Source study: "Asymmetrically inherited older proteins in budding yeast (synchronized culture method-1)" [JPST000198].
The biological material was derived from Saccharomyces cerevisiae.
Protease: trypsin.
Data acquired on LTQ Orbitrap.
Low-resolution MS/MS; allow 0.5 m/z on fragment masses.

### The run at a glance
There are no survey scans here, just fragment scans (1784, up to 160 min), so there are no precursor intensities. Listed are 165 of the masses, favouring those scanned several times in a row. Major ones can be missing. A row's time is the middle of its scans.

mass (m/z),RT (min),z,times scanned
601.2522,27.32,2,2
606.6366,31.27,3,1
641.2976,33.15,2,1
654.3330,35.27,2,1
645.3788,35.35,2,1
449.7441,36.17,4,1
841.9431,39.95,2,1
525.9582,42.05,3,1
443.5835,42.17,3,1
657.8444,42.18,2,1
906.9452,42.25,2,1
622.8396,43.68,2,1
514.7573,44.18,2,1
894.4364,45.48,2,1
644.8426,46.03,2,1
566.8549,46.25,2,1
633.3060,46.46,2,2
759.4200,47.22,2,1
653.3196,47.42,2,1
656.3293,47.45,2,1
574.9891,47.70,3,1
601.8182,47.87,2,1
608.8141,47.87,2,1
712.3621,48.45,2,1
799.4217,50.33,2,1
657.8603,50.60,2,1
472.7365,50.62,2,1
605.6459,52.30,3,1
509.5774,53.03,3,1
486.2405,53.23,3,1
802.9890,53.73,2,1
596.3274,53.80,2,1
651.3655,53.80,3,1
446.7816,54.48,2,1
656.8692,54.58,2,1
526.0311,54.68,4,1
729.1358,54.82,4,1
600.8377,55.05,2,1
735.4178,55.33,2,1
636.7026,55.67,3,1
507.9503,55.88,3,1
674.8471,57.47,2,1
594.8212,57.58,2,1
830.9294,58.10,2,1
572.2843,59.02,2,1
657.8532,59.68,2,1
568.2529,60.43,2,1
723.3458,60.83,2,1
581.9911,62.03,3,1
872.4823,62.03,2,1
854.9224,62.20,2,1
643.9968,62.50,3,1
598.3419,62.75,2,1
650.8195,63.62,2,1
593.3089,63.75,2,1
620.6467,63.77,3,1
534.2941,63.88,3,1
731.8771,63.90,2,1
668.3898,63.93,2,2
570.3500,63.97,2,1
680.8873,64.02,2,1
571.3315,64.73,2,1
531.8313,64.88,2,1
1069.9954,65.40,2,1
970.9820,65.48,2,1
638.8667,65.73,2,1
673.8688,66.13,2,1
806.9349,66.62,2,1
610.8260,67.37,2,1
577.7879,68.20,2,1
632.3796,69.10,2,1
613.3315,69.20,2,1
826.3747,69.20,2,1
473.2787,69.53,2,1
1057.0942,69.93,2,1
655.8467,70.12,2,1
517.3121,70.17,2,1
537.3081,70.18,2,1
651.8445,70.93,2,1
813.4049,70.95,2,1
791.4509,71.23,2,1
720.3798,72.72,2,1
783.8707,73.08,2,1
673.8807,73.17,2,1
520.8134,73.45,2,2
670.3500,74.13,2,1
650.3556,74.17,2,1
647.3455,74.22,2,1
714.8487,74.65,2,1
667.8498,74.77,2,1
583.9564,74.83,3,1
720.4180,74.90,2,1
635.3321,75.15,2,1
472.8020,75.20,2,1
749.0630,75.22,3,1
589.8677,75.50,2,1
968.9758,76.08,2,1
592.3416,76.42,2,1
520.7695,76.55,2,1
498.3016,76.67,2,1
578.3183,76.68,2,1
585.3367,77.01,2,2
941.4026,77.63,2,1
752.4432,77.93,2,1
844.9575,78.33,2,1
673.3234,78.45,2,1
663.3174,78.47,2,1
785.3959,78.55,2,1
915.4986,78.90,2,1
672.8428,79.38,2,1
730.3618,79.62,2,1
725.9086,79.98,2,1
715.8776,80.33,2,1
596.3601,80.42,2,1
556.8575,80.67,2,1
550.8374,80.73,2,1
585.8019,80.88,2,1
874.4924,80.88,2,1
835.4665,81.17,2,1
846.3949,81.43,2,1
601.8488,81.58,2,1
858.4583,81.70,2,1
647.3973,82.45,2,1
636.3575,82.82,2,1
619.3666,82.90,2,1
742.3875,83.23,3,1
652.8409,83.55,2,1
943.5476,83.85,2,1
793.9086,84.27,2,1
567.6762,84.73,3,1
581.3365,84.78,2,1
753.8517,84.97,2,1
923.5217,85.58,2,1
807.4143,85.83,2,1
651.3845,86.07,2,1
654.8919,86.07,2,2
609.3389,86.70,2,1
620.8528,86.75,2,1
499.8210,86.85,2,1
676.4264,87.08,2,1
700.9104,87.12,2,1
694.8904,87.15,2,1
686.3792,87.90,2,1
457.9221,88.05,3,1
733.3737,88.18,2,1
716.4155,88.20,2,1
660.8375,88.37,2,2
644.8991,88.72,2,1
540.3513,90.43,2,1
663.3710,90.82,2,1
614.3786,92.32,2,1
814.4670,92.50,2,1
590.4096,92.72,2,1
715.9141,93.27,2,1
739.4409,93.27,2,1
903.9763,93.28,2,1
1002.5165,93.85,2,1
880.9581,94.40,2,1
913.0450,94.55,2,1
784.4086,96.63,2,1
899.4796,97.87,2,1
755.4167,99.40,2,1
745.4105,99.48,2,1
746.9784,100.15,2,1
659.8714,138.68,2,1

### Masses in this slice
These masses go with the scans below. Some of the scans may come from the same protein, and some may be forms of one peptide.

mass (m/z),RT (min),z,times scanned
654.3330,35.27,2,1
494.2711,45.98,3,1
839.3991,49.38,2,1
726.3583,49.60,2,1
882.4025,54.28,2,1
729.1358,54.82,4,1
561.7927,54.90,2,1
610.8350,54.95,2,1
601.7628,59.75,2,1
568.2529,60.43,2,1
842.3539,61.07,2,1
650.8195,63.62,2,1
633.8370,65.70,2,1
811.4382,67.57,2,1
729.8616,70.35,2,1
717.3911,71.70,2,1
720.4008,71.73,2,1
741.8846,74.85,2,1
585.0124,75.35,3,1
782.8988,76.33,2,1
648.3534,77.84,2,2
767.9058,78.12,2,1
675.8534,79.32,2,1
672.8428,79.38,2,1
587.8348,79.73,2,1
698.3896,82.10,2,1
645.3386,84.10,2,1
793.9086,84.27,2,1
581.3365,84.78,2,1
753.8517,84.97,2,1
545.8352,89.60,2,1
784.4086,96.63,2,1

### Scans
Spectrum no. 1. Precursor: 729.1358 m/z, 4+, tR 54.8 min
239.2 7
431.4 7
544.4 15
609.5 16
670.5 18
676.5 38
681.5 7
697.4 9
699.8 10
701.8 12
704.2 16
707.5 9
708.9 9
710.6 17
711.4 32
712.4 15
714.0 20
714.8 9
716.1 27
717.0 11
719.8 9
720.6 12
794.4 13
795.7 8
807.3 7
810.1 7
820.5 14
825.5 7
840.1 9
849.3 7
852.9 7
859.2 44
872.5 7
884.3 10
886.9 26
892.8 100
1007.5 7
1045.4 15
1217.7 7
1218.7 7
Ranked matches:
1. THTEQNNPPKPQKPVPLNVLQDQYK (90%)
Marked peaks:
b2+	239.2
y10++	609.5
y5+	681.5
y18+++	697.4
y12++ or b19+++	707.5
b6+	711.4
b6+ isotope	712.4
y6+	794.4
b7-H2O+	807.3
b7+	825.5
b15-H2O++	840.1
b15++	849.3
y22+++	859.2
y15++	884.3
y23+++	892.8
y8+	1007.5
y18++	1045.4
y10+	1217.7

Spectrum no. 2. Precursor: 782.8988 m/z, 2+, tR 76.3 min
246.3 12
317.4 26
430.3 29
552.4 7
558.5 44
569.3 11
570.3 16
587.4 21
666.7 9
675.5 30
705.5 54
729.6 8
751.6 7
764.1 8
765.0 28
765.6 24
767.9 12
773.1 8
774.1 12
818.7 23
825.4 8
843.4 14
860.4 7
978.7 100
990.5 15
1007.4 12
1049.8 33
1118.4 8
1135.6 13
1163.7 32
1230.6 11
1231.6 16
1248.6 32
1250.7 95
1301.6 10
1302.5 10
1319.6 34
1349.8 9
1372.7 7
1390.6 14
Ranked matches:
1. NTVSNAC[Carbamidomethyl]LFQIAAR (99%)
Marked peaks:
y2+	246.3
y3+	317.4
y4+	430.3
y5+	558.5
b6-H2O+	569.3
b6-NH3+	570.3
b6+	587.4
y12-H2O++	666.7
y12++	675.5
y6+	705.5
b7-H2O+	729.6
precursor-H2O++	774.1
y7+	818.7
b8-NH3+	843.4
b8+	860.4
y8+	978.7
b9-NH3+	990.5
b9+	1007.4
y9+	1049.8
b10+	1135.6
y10+	1163.7
b11-H2O+	1230.6
b11-NH3+	1231.6
b11+	1248.6
y11+	1250.7
b12-H2O+	1301.6
b12-H2O+ isotope	1302.5
b12+	1319.6
y12+	1349.8
b13-H2O+	1372.7
b13+	1390.6

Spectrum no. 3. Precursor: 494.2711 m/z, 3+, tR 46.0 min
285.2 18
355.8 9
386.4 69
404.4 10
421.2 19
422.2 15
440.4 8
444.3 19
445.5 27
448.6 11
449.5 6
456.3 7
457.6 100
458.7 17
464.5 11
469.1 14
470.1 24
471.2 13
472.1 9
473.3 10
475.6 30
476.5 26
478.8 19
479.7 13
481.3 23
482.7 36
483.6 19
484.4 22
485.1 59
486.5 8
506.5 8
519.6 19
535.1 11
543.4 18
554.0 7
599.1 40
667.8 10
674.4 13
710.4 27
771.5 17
Ranked matches:
1. FHKPEAPMVPVTK (99%)
Marked peaks:
b2+	285.2
b6++	355.8
y7++	386.4
b7++	404.4
y4+	444.3
y9++	486.5
b9++	519.6
y10++	535.1
y5+	543.4
y11++	599.1
b12++ or y12++	667.8
y6+	674.4
b6+	710.4
y7+	771.5

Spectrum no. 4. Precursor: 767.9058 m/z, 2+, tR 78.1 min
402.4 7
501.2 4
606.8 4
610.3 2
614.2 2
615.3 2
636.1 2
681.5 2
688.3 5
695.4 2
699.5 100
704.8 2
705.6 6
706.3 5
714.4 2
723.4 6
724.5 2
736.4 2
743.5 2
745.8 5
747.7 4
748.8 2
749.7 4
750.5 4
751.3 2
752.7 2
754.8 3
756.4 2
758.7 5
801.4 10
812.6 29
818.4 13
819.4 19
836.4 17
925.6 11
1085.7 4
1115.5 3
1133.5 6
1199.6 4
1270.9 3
Ranked matches:
1. TYANC[Carbamidomethyl]IIPTVINR (99%)
Marked peaks:
y3+	402.4
y4+	501.2
b5+	610.3
y6+	699.5
b6-NH3+	706.3
b6+	723.4
b6+ isotope	724.5
y7+	812.6
b7-H2O+	818.4
b7-NH3+	819.4
b7+	836.4
y8+	925.6
y9+	1085.7
b10-H2O+	1115.5
b10+	1133.5
y10+	1199.6
y11+	1270.9

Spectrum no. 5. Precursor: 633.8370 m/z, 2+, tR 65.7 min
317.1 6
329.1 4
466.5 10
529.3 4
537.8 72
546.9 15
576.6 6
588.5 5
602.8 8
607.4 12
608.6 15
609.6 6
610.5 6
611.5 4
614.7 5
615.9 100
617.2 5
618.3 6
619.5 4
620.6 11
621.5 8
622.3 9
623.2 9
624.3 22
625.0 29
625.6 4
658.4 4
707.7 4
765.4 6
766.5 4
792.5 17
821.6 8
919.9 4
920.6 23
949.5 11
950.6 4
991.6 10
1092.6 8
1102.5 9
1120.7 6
Ranked matches:
1. SSTAQYYSILK[Label:13C(6)] (99%)
Marked peaks:
b4-H2O+	329.1
y4+	466.5
y9-H2O++	537.8
y9++	546.9
precursor-H2O++	625.0
y6+	792.5
y7+	920.6
y8+	991.6
y9+	1092.6

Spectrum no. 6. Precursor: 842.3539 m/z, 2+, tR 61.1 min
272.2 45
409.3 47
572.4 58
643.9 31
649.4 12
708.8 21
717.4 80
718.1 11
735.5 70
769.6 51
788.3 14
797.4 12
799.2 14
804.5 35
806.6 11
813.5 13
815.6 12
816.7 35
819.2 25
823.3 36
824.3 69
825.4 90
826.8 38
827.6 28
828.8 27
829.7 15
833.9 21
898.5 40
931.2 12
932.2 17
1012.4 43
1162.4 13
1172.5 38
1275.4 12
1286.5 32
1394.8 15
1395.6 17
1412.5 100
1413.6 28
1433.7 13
Ranked matches:
1. SYFNC[Carbamidomethyl]NYYYHPR (99%)
Marked peaks:
y2+	272.2
y3+	409.3
y4+	572.4
y9++	643.9
y10++ or y5-H2O+	717.4
y5+	735.5
y11++	799.2
y6+	898.5
b7-H2O+	931.2
b7-NH3+	932.2
y7+	1012.4
y8+	1172.5
b9+	1275.4
y9+	1286.5
b10-NH3+	1395.6
b10+	1412.5
b10+ isotope	1413.6
y10+	1433.7

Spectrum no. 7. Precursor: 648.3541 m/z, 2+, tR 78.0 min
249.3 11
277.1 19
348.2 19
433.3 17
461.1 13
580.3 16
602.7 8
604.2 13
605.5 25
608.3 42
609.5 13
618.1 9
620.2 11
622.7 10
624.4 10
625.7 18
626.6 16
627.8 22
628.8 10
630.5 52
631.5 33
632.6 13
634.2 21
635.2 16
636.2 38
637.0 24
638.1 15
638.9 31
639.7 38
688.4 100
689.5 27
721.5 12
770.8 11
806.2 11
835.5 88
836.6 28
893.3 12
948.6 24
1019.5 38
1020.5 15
Ranked matches:
1. YLALFPNSGSVK (90%)
Marked peaks:
a2+	249.3
b2+	277.1
b3+	348.2
a4+	433.3
a5+	580.3
b5+	608.3
b5+ isotope	609.5
precursor-H2O++	639.7
y7+	688.4
y7+ isotope	689.5
y8+	835.5
y8+ isotope	836.6
y9+	948.6
y10+	1019.5
y10+ isotope	1020.5

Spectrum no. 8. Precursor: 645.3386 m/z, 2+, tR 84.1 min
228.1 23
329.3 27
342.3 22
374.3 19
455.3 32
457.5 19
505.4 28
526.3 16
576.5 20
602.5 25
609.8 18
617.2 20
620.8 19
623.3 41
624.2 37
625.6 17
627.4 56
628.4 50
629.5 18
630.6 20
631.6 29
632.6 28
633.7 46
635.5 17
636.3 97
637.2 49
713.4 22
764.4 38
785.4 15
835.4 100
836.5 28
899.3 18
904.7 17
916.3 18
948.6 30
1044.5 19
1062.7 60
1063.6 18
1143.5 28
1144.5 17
Ranked matches:
1. NLNIAQMMQVK (99%)
Marked peaks:
b2+	228.1
b3+	342.3
y3+	374.3
b4+	455.3
y4+	505.4
b5+	526.3
y6+	764.4
b7+	785.4
y7+	835.4
y7+ isotope	836.5
b8-NH3+	899.3
b8+	916.3
y8+	948.6
b9+	1044.5
y9+	1062.7
y9+ isotope	1063.6
b10+	1143.5
b10+ isotope	1144.5

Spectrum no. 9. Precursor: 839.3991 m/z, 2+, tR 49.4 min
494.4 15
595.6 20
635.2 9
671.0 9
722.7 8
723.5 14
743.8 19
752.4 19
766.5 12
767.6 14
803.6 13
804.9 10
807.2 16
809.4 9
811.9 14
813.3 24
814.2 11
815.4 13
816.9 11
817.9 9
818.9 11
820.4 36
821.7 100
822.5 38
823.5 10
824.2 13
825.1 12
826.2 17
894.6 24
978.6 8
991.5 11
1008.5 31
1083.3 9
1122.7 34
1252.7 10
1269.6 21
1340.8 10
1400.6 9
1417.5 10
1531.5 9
Ranked matches:
1. SSYAFNNGNGATNLNK[Label:13C(6)] (99%)
Marked peaks:
y4+	494.4
y5+	595.6
y13++	671.0
y7+	723.5
y14++	752.4
b7-H2O+	766.5
y8-NH3+	820.4
y9+	894.6
y10-NH3+	991.5
y10+	1008.5
b11+	1083.3
y11+	1122.7
y12-NH3+	1252.7
y12+	1269.6
y13+	1340.8

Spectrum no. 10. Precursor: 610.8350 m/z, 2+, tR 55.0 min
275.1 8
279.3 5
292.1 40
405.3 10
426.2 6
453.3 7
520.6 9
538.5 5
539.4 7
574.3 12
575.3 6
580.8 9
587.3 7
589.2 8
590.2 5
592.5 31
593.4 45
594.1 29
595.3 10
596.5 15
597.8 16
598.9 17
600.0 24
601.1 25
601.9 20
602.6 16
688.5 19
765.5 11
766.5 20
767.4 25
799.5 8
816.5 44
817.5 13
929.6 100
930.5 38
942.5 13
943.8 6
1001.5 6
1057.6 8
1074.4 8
Ranked matches:
1. YQIQNSNLIK (99%)
Marked peaks:
b2-NH3+	275.1
b2+	292.1
b3+	405.3
y9-H2O++	520.6
y5+	574.3
y5+ isotope	575.3
y6+	688.5
y7-NH3+	799.5
y7+	816.5
y7+ isotope	817.5
y8+	929.6
y8+ isotope	930.5

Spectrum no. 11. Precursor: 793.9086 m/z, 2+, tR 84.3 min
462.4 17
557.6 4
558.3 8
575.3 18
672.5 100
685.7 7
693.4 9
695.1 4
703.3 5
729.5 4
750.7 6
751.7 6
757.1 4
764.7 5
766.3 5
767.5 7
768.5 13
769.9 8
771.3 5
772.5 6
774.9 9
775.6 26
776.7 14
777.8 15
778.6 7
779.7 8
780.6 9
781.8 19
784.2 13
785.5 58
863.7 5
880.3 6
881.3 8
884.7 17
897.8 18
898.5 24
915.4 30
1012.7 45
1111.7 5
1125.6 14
Ranked matches:
1. SNC[Carbamidomethyl]NVQVLPITWR (99%)
Marked peaks:
y3+	462.4
b5-NH3+ or y4-NH3+	558.3
b5+ or y4+	575.3
y5+	672.5
y11++	693.4
b6+	703.3
y12++	750.7
y6-H2O+	767.5
y6-NH3+	768.5
y6+	785.5
y7+	884.7
b8-NH3+	898.5
b8+	915.4
y8+	1012.7
y9+	1111.7
b10+	1125.6

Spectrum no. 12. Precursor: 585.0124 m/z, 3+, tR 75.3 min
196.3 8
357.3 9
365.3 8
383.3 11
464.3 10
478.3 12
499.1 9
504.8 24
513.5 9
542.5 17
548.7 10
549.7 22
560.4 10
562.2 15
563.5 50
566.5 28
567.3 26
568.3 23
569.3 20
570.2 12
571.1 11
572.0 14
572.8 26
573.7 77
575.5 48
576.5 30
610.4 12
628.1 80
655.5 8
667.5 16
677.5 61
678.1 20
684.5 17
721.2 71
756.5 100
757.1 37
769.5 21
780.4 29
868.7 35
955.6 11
Ranked matches:
1. QIASVEGISVNLGKPIK (99%)
Marked peaks:
y3+	357.3
b4-NH3+	383.3
y9++	478.3
y15+++	504.8
y5+	542.5
y11++	563.5
b6-H2O+	610.4
y12++	628.1
y6+	655.5
b7-H2O+	667.5
y13++	677.5
y14++	721.2
y15++	756.5
y7+	769.5
y8+	868.7
y9+	955.6

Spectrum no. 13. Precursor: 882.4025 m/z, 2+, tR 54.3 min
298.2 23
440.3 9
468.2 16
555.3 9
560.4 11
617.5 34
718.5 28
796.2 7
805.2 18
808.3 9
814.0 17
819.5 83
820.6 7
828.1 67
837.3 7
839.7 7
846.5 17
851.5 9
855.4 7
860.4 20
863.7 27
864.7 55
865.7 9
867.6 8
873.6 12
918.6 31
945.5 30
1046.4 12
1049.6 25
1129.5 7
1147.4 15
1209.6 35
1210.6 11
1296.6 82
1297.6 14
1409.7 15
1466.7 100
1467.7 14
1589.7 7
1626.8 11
Ranked matches:
1. HC[Carbamidomethyl]GISC[Carbamidomethyl]MVTTGGTNLR (99%)
Marked peaks:
b2+	298.2
a4+	440.3
b4+	468.2
b5+	555.3
y5+	560.4
y6+	617.5
y7+	718.5
y15-H2O++	805.2
y15++	814.0
y8+	819.5
y8+ isotope	820.6
b7+	846.5
precursor-H2O++	873.6
y9+	918.6
b8+	945.5
b9+	1046.4
y10+	1049.6
b10-H2O+	1129.5
b10+	1147.4
y11+	1209.6
y11+ isotope	1210.6
y12+	1296.6
y12+ isotope	1297.6
y13+	1409.7
y14+	1466.7
y14+ isotope	1467.7
b15+	1589.7
y15+	1626.8

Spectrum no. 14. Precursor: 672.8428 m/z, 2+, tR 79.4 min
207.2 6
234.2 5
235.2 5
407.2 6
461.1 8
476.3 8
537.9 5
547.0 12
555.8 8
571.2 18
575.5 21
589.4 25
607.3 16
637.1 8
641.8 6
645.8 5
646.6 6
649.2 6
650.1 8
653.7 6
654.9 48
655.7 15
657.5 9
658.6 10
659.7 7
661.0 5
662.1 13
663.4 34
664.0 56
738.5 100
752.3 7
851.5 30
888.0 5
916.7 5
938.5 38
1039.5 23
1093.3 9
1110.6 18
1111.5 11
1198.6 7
Ranked matches:
1. SFATSIYNNLSK (99%)
Marked peaks:
a2+	207.2
y2+	234.2
b2+	235.2
b4+	407.2
y4+	461.1
b5-H2O+	476.3
y10-H2O++	547.0
y10++	555.8
y5+	575.5
b6-H2O+	589.4
b6+	607.3
precursor-H2O++	664.0
y6+	738.5
b7-H2O+	752.3
y7+	851.5
y8+	938.5
y9+	1039.5
y10+	1110.6
b11+	1198.6

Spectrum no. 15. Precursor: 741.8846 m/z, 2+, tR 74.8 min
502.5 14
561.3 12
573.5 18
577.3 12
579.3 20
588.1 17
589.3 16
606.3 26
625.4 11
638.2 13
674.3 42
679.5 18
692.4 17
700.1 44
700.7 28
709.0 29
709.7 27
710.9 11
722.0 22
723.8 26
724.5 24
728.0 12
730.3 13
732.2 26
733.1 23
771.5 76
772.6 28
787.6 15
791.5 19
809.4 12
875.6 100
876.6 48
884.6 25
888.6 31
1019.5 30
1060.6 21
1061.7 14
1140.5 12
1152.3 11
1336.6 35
Ranked matches:
1. SGATFMTITNGAAIK (99%)
Marked peaks:
y6+	573.5
b6-H2O+	577.3
y7+	674.3
y8+	787.6
b8-H2O+	791.5
b8+	809.4
y9+	888.6
y10+	1019.5
b14+	1336.6

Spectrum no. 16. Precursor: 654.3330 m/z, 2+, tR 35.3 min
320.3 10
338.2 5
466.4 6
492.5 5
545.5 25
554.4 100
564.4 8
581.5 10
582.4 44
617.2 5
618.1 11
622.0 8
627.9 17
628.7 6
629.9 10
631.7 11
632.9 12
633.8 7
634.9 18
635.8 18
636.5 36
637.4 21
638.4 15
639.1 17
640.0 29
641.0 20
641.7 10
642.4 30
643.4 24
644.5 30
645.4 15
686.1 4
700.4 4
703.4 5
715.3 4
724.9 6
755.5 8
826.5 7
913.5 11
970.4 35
Ranked matches:
1. SLHGSAYASVTSK (99%)
Marked peaks:
b3-H2O+	320.3
b3+	338.2
y11-H2O++	545.5
y11++	554.4
b12++	581.5
y7+	755.5
y8+	826.5
y9+	913.5
y10+	970.4

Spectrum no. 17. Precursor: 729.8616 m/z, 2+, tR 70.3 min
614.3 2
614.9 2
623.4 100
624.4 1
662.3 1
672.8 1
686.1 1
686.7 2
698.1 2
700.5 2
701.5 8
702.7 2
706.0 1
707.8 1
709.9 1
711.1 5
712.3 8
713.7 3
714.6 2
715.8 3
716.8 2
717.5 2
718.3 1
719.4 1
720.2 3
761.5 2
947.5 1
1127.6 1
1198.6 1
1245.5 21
Ranked matches:
1. NVPSNWVQMAANK (99%)
Marked peaks:
y11-H2O++	614.3
y11++	623.4
b10+	1127.6
b11+	1198.6
y11+	1245.5

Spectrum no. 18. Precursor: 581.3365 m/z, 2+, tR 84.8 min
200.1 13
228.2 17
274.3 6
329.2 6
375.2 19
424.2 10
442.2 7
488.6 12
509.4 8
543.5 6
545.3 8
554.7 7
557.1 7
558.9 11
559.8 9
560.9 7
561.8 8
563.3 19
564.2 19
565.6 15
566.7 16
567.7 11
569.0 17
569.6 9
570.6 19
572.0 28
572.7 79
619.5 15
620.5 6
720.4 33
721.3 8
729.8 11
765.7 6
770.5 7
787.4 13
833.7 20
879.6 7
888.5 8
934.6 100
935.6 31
Ranked matches:
1. NITLTMLTVR (99%)
Marked peaks:
a2+	200.1
b2+	228.2
y2+	274.3
b3+	329.2
y3+	375.2
b4-H2O+	424.2
b4+	442.2
y4+	488.6
b5+	543.5
precursor-H2O++	572.7
y5+	619.5
y5+ isotope	620.5
y6+	720.4
y6+ isotope	721.3
b7-NH3+	770.5
b7+	787.4
y7+	833.7
b8+	888.5
y8+	934.6
y8+ isotope	935.6

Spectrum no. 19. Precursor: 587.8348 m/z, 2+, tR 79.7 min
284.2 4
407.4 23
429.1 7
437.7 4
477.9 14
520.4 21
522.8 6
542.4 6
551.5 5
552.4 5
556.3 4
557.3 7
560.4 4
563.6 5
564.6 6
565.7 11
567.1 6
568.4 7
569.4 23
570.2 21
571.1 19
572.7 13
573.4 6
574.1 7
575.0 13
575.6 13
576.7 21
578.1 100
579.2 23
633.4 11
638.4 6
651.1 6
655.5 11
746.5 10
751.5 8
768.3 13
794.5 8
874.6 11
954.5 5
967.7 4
Ranked matches:
1. WNQLIIPYK (99%)
Marked peaks:
b2-NH3+	284.2
y3+	407.4
y4+	520.4
b4+	542.4
y5+	633.4
b5-NH3+	638.4
b5+	655.5
y6+	746.5
b6-NH3+	751.5
b6+	768.3
y7+	874.6

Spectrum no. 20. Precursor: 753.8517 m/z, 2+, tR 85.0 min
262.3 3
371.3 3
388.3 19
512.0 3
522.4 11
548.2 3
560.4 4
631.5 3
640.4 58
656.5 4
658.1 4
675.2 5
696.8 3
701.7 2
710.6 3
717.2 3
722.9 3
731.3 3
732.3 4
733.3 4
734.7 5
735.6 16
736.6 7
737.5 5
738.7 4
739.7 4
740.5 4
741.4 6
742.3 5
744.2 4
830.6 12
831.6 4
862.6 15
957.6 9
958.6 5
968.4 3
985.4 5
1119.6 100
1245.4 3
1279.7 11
Ranked matches:
1. NLC[Carbamidomethyl]PC[Carbamidomethyl]PGWFISR (99%)
Marked peaks:
y2+	262.3
b3-NH3+	371.3
b3+	388.3
y8++	512.0
y4+	522.4
y9++	560.4
y10++	640.4
b6+	742.3
y7+	862.6
b8-NH3+	968.4
b8+	985.4
y9+	1119.6
y10+	1279.7

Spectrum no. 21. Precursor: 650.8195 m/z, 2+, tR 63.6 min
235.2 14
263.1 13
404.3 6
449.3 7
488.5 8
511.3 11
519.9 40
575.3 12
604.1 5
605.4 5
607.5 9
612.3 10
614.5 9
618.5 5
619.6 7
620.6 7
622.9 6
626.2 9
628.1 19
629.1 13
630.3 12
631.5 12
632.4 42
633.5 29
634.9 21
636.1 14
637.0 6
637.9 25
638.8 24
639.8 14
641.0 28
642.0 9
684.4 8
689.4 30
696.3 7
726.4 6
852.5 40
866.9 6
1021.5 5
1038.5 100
Ranked matches:
1. YVWYNSGGNLK (99%)
Marked peaks:
a2+	235.2
b2+	263.1
b3+	449.3
y9++	519.9
y6+	575.3
b4+	612.3
y7+	689.4
b5+	726.4
y8+	852.5
y9-NH3+	1021.5
y9+	1038.5

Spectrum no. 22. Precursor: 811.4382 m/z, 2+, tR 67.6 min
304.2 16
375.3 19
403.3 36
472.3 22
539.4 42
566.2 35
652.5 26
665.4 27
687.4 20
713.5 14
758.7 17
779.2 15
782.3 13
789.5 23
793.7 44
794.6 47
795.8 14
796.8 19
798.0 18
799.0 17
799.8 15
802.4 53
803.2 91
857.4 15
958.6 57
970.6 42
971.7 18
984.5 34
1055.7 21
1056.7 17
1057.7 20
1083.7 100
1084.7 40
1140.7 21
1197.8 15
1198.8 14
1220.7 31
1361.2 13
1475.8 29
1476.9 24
Ranked matches:
1. RPYQVNVLIGGYDK (99%)
Marked peaks:
y5+	539.4
y6+	652.5
precursor-H2O++	802.4
b7+	857.4
b8+	970.6
b8+ isotope	971.7
a9+	1055.7
b9+	1083.7
b9+ isotope	1084.7
b10+	1140.7
b11+	1197.8
b11+ isotope	1198.8
b13+	1475.8
b13+ isotope	1476.9

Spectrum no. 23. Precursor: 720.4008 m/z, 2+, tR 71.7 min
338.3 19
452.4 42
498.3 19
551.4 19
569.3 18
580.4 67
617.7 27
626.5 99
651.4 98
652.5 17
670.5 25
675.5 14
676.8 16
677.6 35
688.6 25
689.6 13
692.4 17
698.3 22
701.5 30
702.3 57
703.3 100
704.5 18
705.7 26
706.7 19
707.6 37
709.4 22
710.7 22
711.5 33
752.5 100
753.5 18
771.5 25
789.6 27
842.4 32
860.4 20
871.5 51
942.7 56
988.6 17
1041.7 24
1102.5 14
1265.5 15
Ranked matches:
1. TSPIVALTAQNYR[Label:13C(6)] (65%)
Marked peaks:
b5+	498.3
b6-H2O+	551.4
y11++	626.5
precursor-H2O++	711.5
y7+	871.5
y8+	942.7
y9+	1041.7

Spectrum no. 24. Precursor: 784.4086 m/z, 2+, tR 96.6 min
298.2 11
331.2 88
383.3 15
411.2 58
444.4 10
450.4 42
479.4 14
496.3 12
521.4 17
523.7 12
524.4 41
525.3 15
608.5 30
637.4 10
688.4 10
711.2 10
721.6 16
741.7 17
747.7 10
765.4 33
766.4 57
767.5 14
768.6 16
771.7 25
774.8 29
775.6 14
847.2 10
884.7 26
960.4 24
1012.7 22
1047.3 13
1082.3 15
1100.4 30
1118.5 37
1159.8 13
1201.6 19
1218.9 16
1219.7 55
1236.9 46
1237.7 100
Ranked matches:
1. SSSFFQYISALPSK[Label:13C(6)] (95%)
Marked peaks:
y4+	450.4
y5+	521.4
y6+	608.5
y7+	721.6
b7+	847.2
y8+	884.7
b8+	960.4
y9+	1012.7
b9+	1047.3
b10+	1118.5
y10+	1159.8

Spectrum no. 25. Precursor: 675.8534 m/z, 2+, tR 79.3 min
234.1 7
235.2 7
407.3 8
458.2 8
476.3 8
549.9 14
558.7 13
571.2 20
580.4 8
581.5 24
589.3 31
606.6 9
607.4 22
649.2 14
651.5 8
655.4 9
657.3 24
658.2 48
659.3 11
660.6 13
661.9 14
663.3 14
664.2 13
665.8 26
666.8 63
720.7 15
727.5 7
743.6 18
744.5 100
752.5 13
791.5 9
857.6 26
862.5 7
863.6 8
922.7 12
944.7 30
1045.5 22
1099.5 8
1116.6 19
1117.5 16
Compared with scan 14, this peptide measures about 6.02 Da heavier. Recurring here: scan 14's b4+ and b6+. Moved by the same mass: that scan's y5+ to 581.5, y6+ to 744.5, y7+ to 857.6, y8+ to 944.7, y9+ to 1045.5.
Ranked matches:
1. SFATSIYNNLSK[Label:13C(6)] (99%)
Marked peaks:
b4+	407.3
b5-H2O+	476.3
y5+	581.5
b6-H2O+	589.3
b6+	607.4
precursor-H2O++	666.8
y6-NH3+	727.5
y6+	744.5
b7-H2O+	752.5
y7+	857.6
y8+	944.7
y9+	1045.5
y10-NH3+	1099.5
y10+	1116.6
y10+ isotope	1117.5

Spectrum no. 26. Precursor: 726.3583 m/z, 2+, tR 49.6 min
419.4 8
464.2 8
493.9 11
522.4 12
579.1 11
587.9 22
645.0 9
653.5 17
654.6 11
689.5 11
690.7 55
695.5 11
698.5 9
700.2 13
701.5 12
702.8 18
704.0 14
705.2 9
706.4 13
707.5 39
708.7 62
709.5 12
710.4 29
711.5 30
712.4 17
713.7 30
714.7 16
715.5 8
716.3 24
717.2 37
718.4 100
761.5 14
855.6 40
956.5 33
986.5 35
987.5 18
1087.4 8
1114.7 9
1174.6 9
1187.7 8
Ranked matches:
1. YNSMTHPVAIYR (99%)
Marked peaks:
y4+	522.4
y10-H2O++ or b5-H2O+	579.1
y10++	587.9
y11++	645.0
a6+	706.4
b6-H2O+	716.3
precursor-H2O++	717.2
y6+	718.4
y7+	855.6
y8+	956.5
y9+	1087.4
b10+	1114.7
y10+	1174.6

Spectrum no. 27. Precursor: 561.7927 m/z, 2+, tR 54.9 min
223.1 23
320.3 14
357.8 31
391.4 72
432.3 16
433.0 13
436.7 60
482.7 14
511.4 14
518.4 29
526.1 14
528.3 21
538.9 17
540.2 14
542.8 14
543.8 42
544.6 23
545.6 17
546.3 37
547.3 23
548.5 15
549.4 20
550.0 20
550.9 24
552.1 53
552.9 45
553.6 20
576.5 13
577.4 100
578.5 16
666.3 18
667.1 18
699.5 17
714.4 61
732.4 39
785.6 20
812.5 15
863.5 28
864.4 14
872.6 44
Ranked matches:
1. SYSAHWPLR[Label:13C(6)] (99%)
Marked peaks:
b3-H2O+	320.3
y5++	357.8
y3+	391.4
y7++	436.7
b5-H2O+	528.3
b5+	546.3
y4+	577.4
y4+ isotope	578.5
y5+	714.4
b6+	732.4
y6+	785.6
y7+	872.6

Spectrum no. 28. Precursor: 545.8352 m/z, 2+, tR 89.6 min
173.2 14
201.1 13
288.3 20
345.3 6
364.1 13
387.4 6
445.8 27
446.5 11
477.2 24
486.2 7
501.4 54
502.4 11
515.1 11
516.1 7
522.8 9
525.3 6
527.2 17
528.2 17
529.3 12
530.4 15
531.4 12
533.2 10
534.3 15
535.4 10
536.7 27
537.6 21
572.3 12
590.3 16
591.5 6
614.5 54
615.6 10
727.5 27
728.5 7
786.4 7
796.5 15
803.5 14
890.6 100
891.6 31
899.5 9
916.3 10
Ranked matches:
1. SIYILNVIR (99%)
Marked peaks:
a2+	173.2
b2+	201.1
y2+	288.3
b3+	364.1
y3+	387.4
y7++	445.8
b4+	477.2
y4+	501.4
y4+ isotope	502.4
precursor-H2O++	536.7
b5-H2O+	572.3
b5+	590.3
y5+	614.5
y5+ isotope	615.6
y6+	727.5
y6+ isotope	728.5
b7-NH3+	786.4
b7+	803.5
y7+	890.6
y7+ isotope	891.6
b8-NH3+	899.5

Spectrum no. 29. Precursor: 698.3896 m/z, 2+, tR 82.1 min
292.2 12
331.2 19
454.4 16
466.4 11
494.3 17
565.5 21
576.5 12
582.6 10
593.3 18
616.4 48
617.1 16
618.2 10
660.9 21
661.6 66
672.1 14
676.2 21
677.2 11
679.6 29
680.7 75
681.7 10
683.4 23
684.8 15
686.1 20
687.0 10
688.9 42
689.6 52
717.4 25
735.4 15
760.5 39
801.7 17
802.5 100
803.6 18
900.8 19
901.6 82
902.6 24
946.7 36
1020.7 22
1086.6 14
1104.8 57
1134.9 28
Ranked matches:
1. YQGTWVPLNIAK[Label:13C(6)] (90%)
Marked peaks:
b2+	292.2
b3-H2O+	331.2
y11++	617.1
y6+	661.6
precursor-H2O++	689.6
b6-H2O+	717.4
b6+	735.4
y7+	760.5
y8+	946.7
y10-H2O+	1086.6
y10+	1104.8

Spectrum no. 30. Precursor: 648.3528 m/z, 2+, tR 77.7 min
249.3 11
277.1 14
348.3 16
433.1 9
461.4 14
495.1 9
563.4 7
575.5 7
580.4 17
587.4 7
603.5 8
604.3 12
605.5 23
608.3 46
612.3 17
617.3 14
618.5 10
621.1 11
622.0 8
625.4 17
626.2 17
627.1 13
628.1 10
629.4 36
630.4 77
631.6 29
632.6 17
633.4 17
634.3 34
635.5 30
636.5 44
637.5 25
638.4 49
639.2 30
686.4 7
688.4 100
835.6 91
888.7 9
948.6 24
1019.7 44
Same precursor as scan 7 and at about the same time. Recurring here: scan 7's b2+, b3+, b5+, y7+, y8+, y9+ and y10+.
Ranked matches:
1. YLALFPNSGSVK (90%)
Marked peaks:
a2+	249.3
b2+	277.1
b3+	348.3
b4+	461.4
a5+	580.4
b5+	608.3
y7+	688.4
y8+	835.6
b8-H2O+	888.7
y9+	948.6
y10+	1019.7

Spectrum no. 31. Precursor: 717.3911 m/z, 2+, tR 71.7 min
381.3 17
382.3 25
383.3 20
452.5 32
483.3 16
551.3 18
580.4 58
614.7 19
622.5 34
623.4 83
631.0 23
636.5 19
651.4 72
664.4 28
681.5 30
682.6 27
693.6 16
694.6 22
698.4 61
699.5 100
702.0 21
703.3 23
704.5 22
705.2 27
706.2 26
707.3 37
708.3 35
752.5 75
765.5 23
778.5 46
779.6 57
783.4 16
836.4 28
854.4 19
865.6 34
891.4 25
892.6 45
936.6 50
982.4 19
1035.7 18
Ranked matches:
1. TSPIVALTAQNYR (99%)
Marked peaks:
b4-H2O+	381.3
y3+	452.5
y4+	580.4
y11++	623.4
y5+	651.4
b7-H2O+	664.4
y6+	752.5
b8-H2O+	765.5
b8+	783.4
y7+	865.6
y8+	936.6
y9+	1035.7

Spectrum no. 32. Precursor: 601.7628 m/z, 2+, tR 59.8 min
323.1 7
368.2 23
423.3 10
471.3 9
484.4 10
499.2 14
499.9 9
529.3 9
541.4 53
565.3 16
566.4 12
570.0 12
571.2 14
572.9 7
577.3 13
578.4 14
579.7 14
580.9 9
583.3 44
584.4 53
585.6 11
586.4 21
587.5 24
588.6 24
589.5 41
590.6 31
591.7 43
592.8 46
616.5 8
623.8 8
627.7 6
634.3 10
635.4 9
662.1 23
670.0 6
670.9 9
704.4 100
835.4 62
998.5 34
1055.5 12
Ranked matches:
1. FGYMYGSYSK (99%)
Marked peaks:
b3+	368.2
a4+	471.3
y4+	484.4
b4+	499.2
y8++	499.9
y5+	541.4
precursor-H2O++	592.8
y6+	704.4
y7+	835.4
y8+	998.5
y9+	1055.5

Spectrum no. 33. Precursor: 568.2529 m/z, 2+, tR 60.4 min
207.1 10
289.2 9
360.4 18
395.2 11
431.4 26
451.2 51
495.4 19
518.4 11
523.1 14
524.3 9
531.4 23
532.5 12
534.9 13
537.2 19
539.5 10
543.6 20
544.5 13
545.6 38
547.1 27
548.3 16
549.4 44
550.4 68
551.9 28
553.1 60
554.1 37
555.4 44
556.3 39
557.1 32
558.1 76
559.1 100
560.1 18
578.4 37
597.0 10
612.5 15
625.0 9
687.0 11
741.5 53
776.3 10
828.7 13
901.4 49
Ranked matches:
1. SFC[Carbamidomethyl]YFAANR (99%)
Marked peaks:
a2+	207.1
y2+	289.2
y3+	360.4
b3+	395.2
y4+	431.4
y7++	451.2
b4+	558.1
precursor-H2O++	559.1
y5+	578.4
y6+	741.5
b6+	776.3
y7+	901.4

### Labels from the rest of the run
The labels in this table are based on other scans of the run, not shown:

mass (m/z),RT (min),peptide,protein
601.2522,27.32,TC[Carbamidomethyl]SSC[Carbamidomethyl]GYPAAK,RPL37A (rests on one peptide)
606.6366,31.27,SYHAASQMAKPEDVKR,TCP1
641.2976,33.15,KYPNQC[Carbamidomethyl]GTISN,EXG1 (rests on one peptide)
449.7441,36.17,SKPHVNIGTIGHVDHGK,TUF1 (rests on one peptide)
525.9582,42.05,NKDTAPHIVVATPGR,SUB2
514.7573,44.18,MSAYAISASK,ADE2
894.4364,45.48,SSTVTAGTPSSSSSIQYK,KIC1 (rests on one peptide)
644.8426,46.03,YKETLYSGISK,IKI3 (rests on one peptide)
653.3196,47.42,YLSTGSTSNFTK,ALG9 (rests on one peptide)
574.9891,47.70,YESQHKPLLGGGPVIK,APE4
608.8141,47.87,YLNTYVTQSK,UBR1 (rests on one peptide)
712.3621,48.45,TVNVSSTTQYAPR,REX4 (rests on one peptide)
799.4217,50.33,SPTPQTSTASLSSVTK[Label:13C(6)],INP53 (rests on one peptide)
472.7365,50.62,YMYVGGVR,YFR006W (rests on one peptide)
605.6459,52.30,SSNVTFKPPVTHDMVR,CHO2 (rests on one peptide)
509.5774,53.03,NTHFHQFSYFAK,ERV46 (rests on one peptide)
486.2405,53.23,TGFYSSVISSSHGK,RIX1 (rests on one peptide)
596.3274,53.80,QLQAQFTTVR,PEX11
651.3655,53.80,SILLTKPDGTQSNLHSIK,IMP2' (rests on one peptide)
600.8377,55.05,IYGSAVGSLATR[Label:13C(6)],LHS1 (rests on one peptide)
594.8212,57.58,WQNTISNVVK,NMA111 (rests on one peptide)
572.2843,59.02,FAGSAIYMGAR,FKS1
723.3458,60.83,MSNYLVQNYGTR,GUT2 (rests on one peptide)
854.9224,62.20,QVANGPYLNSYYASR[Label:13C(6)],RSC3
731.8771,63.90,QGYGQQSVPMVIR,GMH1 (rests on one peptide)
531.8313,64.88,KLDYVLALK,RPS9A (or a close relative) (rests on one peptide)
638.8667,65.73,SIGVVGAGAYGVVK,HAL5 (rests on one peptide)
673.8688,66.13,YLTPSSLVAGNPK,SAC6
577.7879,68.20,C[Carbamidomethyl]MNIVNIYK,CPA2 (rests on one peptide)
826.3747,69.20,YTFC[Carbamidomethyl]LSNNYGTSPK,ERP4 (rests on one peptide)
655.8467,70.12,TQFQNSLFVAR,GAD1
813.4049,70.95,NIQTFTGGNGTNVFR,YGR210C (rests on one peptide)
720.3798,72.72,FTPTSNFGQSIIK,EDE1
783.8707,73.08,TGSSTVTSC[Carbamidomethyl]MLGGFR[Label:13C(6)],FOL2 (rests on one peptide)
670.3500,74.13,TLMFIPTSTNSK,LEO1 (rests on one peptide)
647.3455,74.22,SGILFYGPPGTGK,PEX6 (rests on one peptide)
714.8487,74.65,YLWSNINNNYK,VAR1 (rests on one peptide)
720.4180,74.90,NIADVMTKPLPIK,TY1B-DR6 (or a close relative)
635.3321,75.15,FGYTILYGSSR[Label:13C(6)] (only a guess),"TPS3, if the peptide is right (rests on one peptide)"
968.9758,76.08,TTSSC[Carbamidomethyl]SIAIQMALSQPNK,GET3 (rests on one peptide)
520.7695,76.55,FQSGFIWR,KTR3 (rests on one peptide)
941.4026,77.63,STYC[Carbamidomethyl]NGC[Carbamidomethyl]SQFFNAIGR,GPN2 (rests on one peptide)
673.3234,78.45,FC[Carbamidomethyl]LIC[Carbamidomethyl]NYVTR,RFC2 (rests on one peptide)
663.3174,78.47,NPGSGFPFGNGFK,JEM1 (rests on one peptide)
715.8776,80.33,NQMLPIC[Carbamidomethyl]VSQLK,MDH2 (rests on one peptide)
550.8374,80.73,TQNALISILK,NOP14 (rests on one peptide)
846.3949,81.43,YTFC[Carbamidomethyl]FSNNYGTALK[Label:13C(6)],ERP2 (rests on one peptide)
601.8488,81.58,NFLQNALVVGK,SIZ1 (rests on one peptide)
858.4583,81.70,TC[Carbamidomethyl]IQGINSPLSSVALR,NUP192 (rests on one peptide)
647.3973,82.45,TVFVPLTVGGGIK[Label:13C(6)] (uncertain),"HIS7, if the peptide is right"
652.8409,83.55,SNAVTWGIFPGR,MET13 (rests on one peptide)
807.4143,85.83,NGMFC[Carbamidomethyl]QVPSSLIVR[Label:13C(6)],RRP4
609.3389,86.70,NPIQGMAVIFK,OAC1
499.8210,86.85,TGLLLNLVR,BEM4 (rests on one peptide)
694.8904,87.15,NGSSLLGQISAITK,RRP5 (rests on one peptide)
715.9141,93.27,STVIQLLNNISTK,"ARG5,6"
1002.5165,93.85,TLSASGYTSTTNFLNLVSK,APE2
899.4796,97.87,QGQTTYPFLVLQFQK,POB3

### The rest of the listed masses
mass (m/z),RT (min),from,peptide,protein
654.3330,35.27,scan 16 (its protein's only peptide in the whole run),SLHGSAYASVTSK,TY2B-C (or a close relative) (rests on one peptide)
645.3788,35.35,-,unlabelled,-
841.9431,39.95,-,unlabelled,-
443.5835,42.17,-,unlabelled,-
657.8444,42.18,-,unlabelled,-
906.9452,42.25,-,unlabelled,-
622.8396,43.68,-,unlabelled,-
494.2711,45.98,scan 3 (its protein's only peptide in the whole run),FHKPEAPMVPVTK,SEG1 (rests on one peptide)
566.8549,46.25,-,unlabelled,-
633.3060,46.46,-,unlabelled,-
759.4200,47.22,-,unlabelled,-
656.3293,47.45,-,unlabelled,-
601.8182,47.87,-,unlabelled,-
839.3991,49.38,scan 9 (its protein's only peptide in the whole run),SSYAFNNGNGATNLNK[Label:13C(6)],PAT1 (rests on one peptide)
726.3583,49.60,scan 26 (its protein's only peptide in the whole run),YNSMTHPVAIYR,RFC1 (rests on one peptide)
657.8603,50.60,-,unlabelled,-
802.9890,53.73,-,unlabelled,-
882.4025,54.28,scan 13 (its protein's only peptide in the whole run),HC[Carbamidomethyl]GISC[Carbamidomethyl]MVTTGGTNLR,DHH1 (rests on one peptide)
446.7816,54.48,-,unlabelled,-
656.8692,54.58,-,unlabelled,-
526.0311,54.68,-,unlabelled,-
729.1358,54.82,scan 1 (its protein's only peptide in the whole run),THTEQNNPPKPQKPVPLNVLQDQYK,SNF2 (rests on one peptide)
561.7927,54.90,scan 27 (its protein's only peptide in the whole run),SYSAHWPLR[Label:13C(6)],OLE1 (rests on one peptide)
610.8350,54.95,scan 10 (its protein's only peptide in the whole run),YQIQNSNLIK,RNA14 (rests on one peptide)
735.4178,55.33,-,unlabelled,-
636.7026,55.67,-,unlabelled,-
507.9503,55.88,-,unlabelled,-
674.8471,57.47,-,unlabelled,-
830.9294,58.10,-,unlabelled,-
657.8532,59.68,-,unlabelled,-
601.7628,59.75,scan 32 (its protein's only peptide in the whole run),FGYMYGSYSK,NPL4 (rests on one peptide)
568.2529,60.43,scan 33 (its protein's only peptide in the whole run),SFC[Carbamidomethyl]YFAANR,KSP1 (rests on one peptide)
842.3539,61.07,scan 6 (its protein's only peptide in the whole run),SYFNC[Carbamidomethyl]NYYYHPR,RMT2 (rests on one peptide)
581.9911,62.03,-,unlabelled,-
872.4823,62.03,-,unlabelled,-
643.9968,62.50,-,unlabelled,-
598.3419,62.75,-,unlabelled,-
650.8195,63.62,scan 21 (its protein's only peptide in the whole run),YVWYNSGGNLK,TFA2 (rests on one peptide)
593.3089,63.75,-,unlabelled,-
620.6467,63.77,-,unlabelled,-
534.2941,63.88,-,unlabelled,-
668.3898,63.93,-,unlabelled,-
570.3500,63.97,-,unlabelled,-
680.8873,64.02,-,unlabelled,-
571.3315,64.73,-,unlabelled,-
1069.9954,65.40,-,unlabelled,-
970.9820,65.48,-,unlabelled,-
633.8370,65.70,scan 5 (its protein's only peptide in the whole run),SSTAQYYSILK[Label:13C(6)],YLR419W (rests on one peptide)
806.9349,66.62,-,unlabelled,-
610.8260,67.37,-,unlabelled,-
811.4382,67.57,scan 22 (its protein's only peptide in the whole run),RPYQVNVLIGGYDK,PRE1 (rests on one peptide)
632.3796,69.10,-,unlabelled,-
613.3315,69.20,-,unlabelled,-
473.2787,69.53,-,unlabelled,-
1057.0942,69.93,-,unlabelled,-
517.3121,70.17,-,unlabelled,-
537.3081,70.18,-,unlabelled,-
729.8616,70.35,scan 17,NVPSNWVQMAANK,MSH6
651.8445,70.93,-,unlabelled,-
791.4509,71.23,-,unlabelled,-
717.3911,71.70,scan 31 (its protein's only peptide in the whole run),TSPIVALTAQNYR,CTF4 (rests on one peptide)
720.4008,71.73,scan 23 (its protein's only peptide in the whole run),TSPIVALTAQNYR[Label:13C(6)] (uncertain),"CTF4, if the peptide is right (rests on one peptide)"
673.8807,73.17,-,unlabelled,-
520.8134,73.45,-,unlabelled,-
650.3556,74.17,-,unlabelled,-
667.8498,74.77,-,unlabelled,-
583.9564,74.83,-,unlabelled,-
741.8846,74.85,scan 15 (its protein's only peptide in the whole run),SGATFMTITNGAAIK,UNG1 (rests on one peptide)
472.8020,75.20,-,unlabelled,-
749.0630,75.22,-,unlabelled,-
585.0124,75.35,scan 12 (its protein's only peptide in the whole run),QIASVEGISVNLGKPIK,GGA1 (rests on one peptide)
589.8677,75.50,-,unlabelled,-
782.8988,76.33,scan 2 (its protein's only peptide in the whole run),NTVSNAC[Carbamidomethyl]LFQIAAR,DFG5 (rests on one peptide)
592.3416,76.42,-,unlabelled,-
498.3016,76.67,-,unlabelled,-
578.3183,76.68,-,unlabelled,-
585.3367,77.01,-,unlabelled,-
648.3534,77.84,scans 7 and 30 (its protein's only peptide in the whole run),YLALFPNSGSVK,LAA1 (rests on one peptide)
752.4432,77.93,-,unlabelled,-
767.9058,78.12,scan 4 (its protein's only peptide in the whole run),TYANC[Carbamidomethyl]IIPTVINR,TOM1 (rests on one peptide)
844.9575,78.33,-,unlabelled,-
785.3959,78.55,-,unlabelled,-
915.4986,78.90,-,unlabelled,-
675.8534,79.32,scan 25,SFATSIYNNLSK[Label:13C(6)],GCN2
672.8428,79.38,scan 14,SFATSIYNNLSK,GCN2
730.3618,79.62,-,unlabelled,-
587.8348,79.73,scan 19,WNQLIIPYK,COG4
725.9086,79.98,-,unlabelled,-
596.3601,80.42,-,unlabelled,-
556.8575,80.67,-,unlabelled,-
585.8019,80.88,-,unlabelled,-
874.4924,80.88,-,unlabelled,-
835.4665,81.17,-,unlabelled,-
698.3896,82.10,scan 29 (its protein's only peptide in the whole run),YQGTWVPLNIAK[Label:13C(6)],MBP1 (rests on one peptide)
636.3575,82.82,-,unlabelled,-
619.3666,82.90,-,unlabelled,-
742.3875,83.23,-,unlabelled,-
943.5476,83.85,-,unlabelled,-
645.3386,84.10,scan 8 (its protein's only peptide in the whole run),NLNIAQMMQVK,SWH1 (rests on one peptide)
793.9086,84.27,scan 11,SNC[Carbamidomethyl]NVQVLPITWR,YOR022C
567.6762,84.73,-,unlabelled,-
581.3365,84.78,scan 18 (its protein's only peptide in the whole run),NITLTMLTVR,DOA1 (rests on one peptide)
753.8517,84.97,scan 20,NLC[Carbamidomethyl]PC[Carbamidomethyl]PGWFISR,BEM2
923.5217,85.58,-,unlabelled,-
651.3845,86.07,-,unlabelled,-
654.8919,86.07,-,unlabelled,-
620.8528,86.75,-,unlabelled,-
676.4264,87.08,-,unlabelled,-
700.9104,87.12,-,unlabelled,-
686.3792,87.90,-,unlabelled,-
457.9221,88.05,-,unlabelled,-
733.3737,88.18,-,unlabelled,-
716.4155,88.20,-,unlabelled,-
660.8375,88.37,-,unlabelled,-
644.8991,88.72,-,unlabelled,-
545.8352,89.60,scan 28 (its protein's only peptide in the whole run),SIYILNVIR,YGR117C (rests on one peptide)
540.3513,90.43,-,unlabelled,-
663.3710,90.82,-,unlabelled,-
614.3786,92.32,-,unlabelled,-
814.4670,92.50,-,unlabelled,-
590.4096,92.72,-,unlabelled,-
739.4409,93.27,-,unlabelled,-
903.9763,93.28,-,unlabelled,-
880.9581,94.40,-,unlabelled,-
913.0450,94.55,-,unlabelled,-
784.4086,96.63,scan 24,SSSFFQYISALPSK[Label:13C(6)],URB1
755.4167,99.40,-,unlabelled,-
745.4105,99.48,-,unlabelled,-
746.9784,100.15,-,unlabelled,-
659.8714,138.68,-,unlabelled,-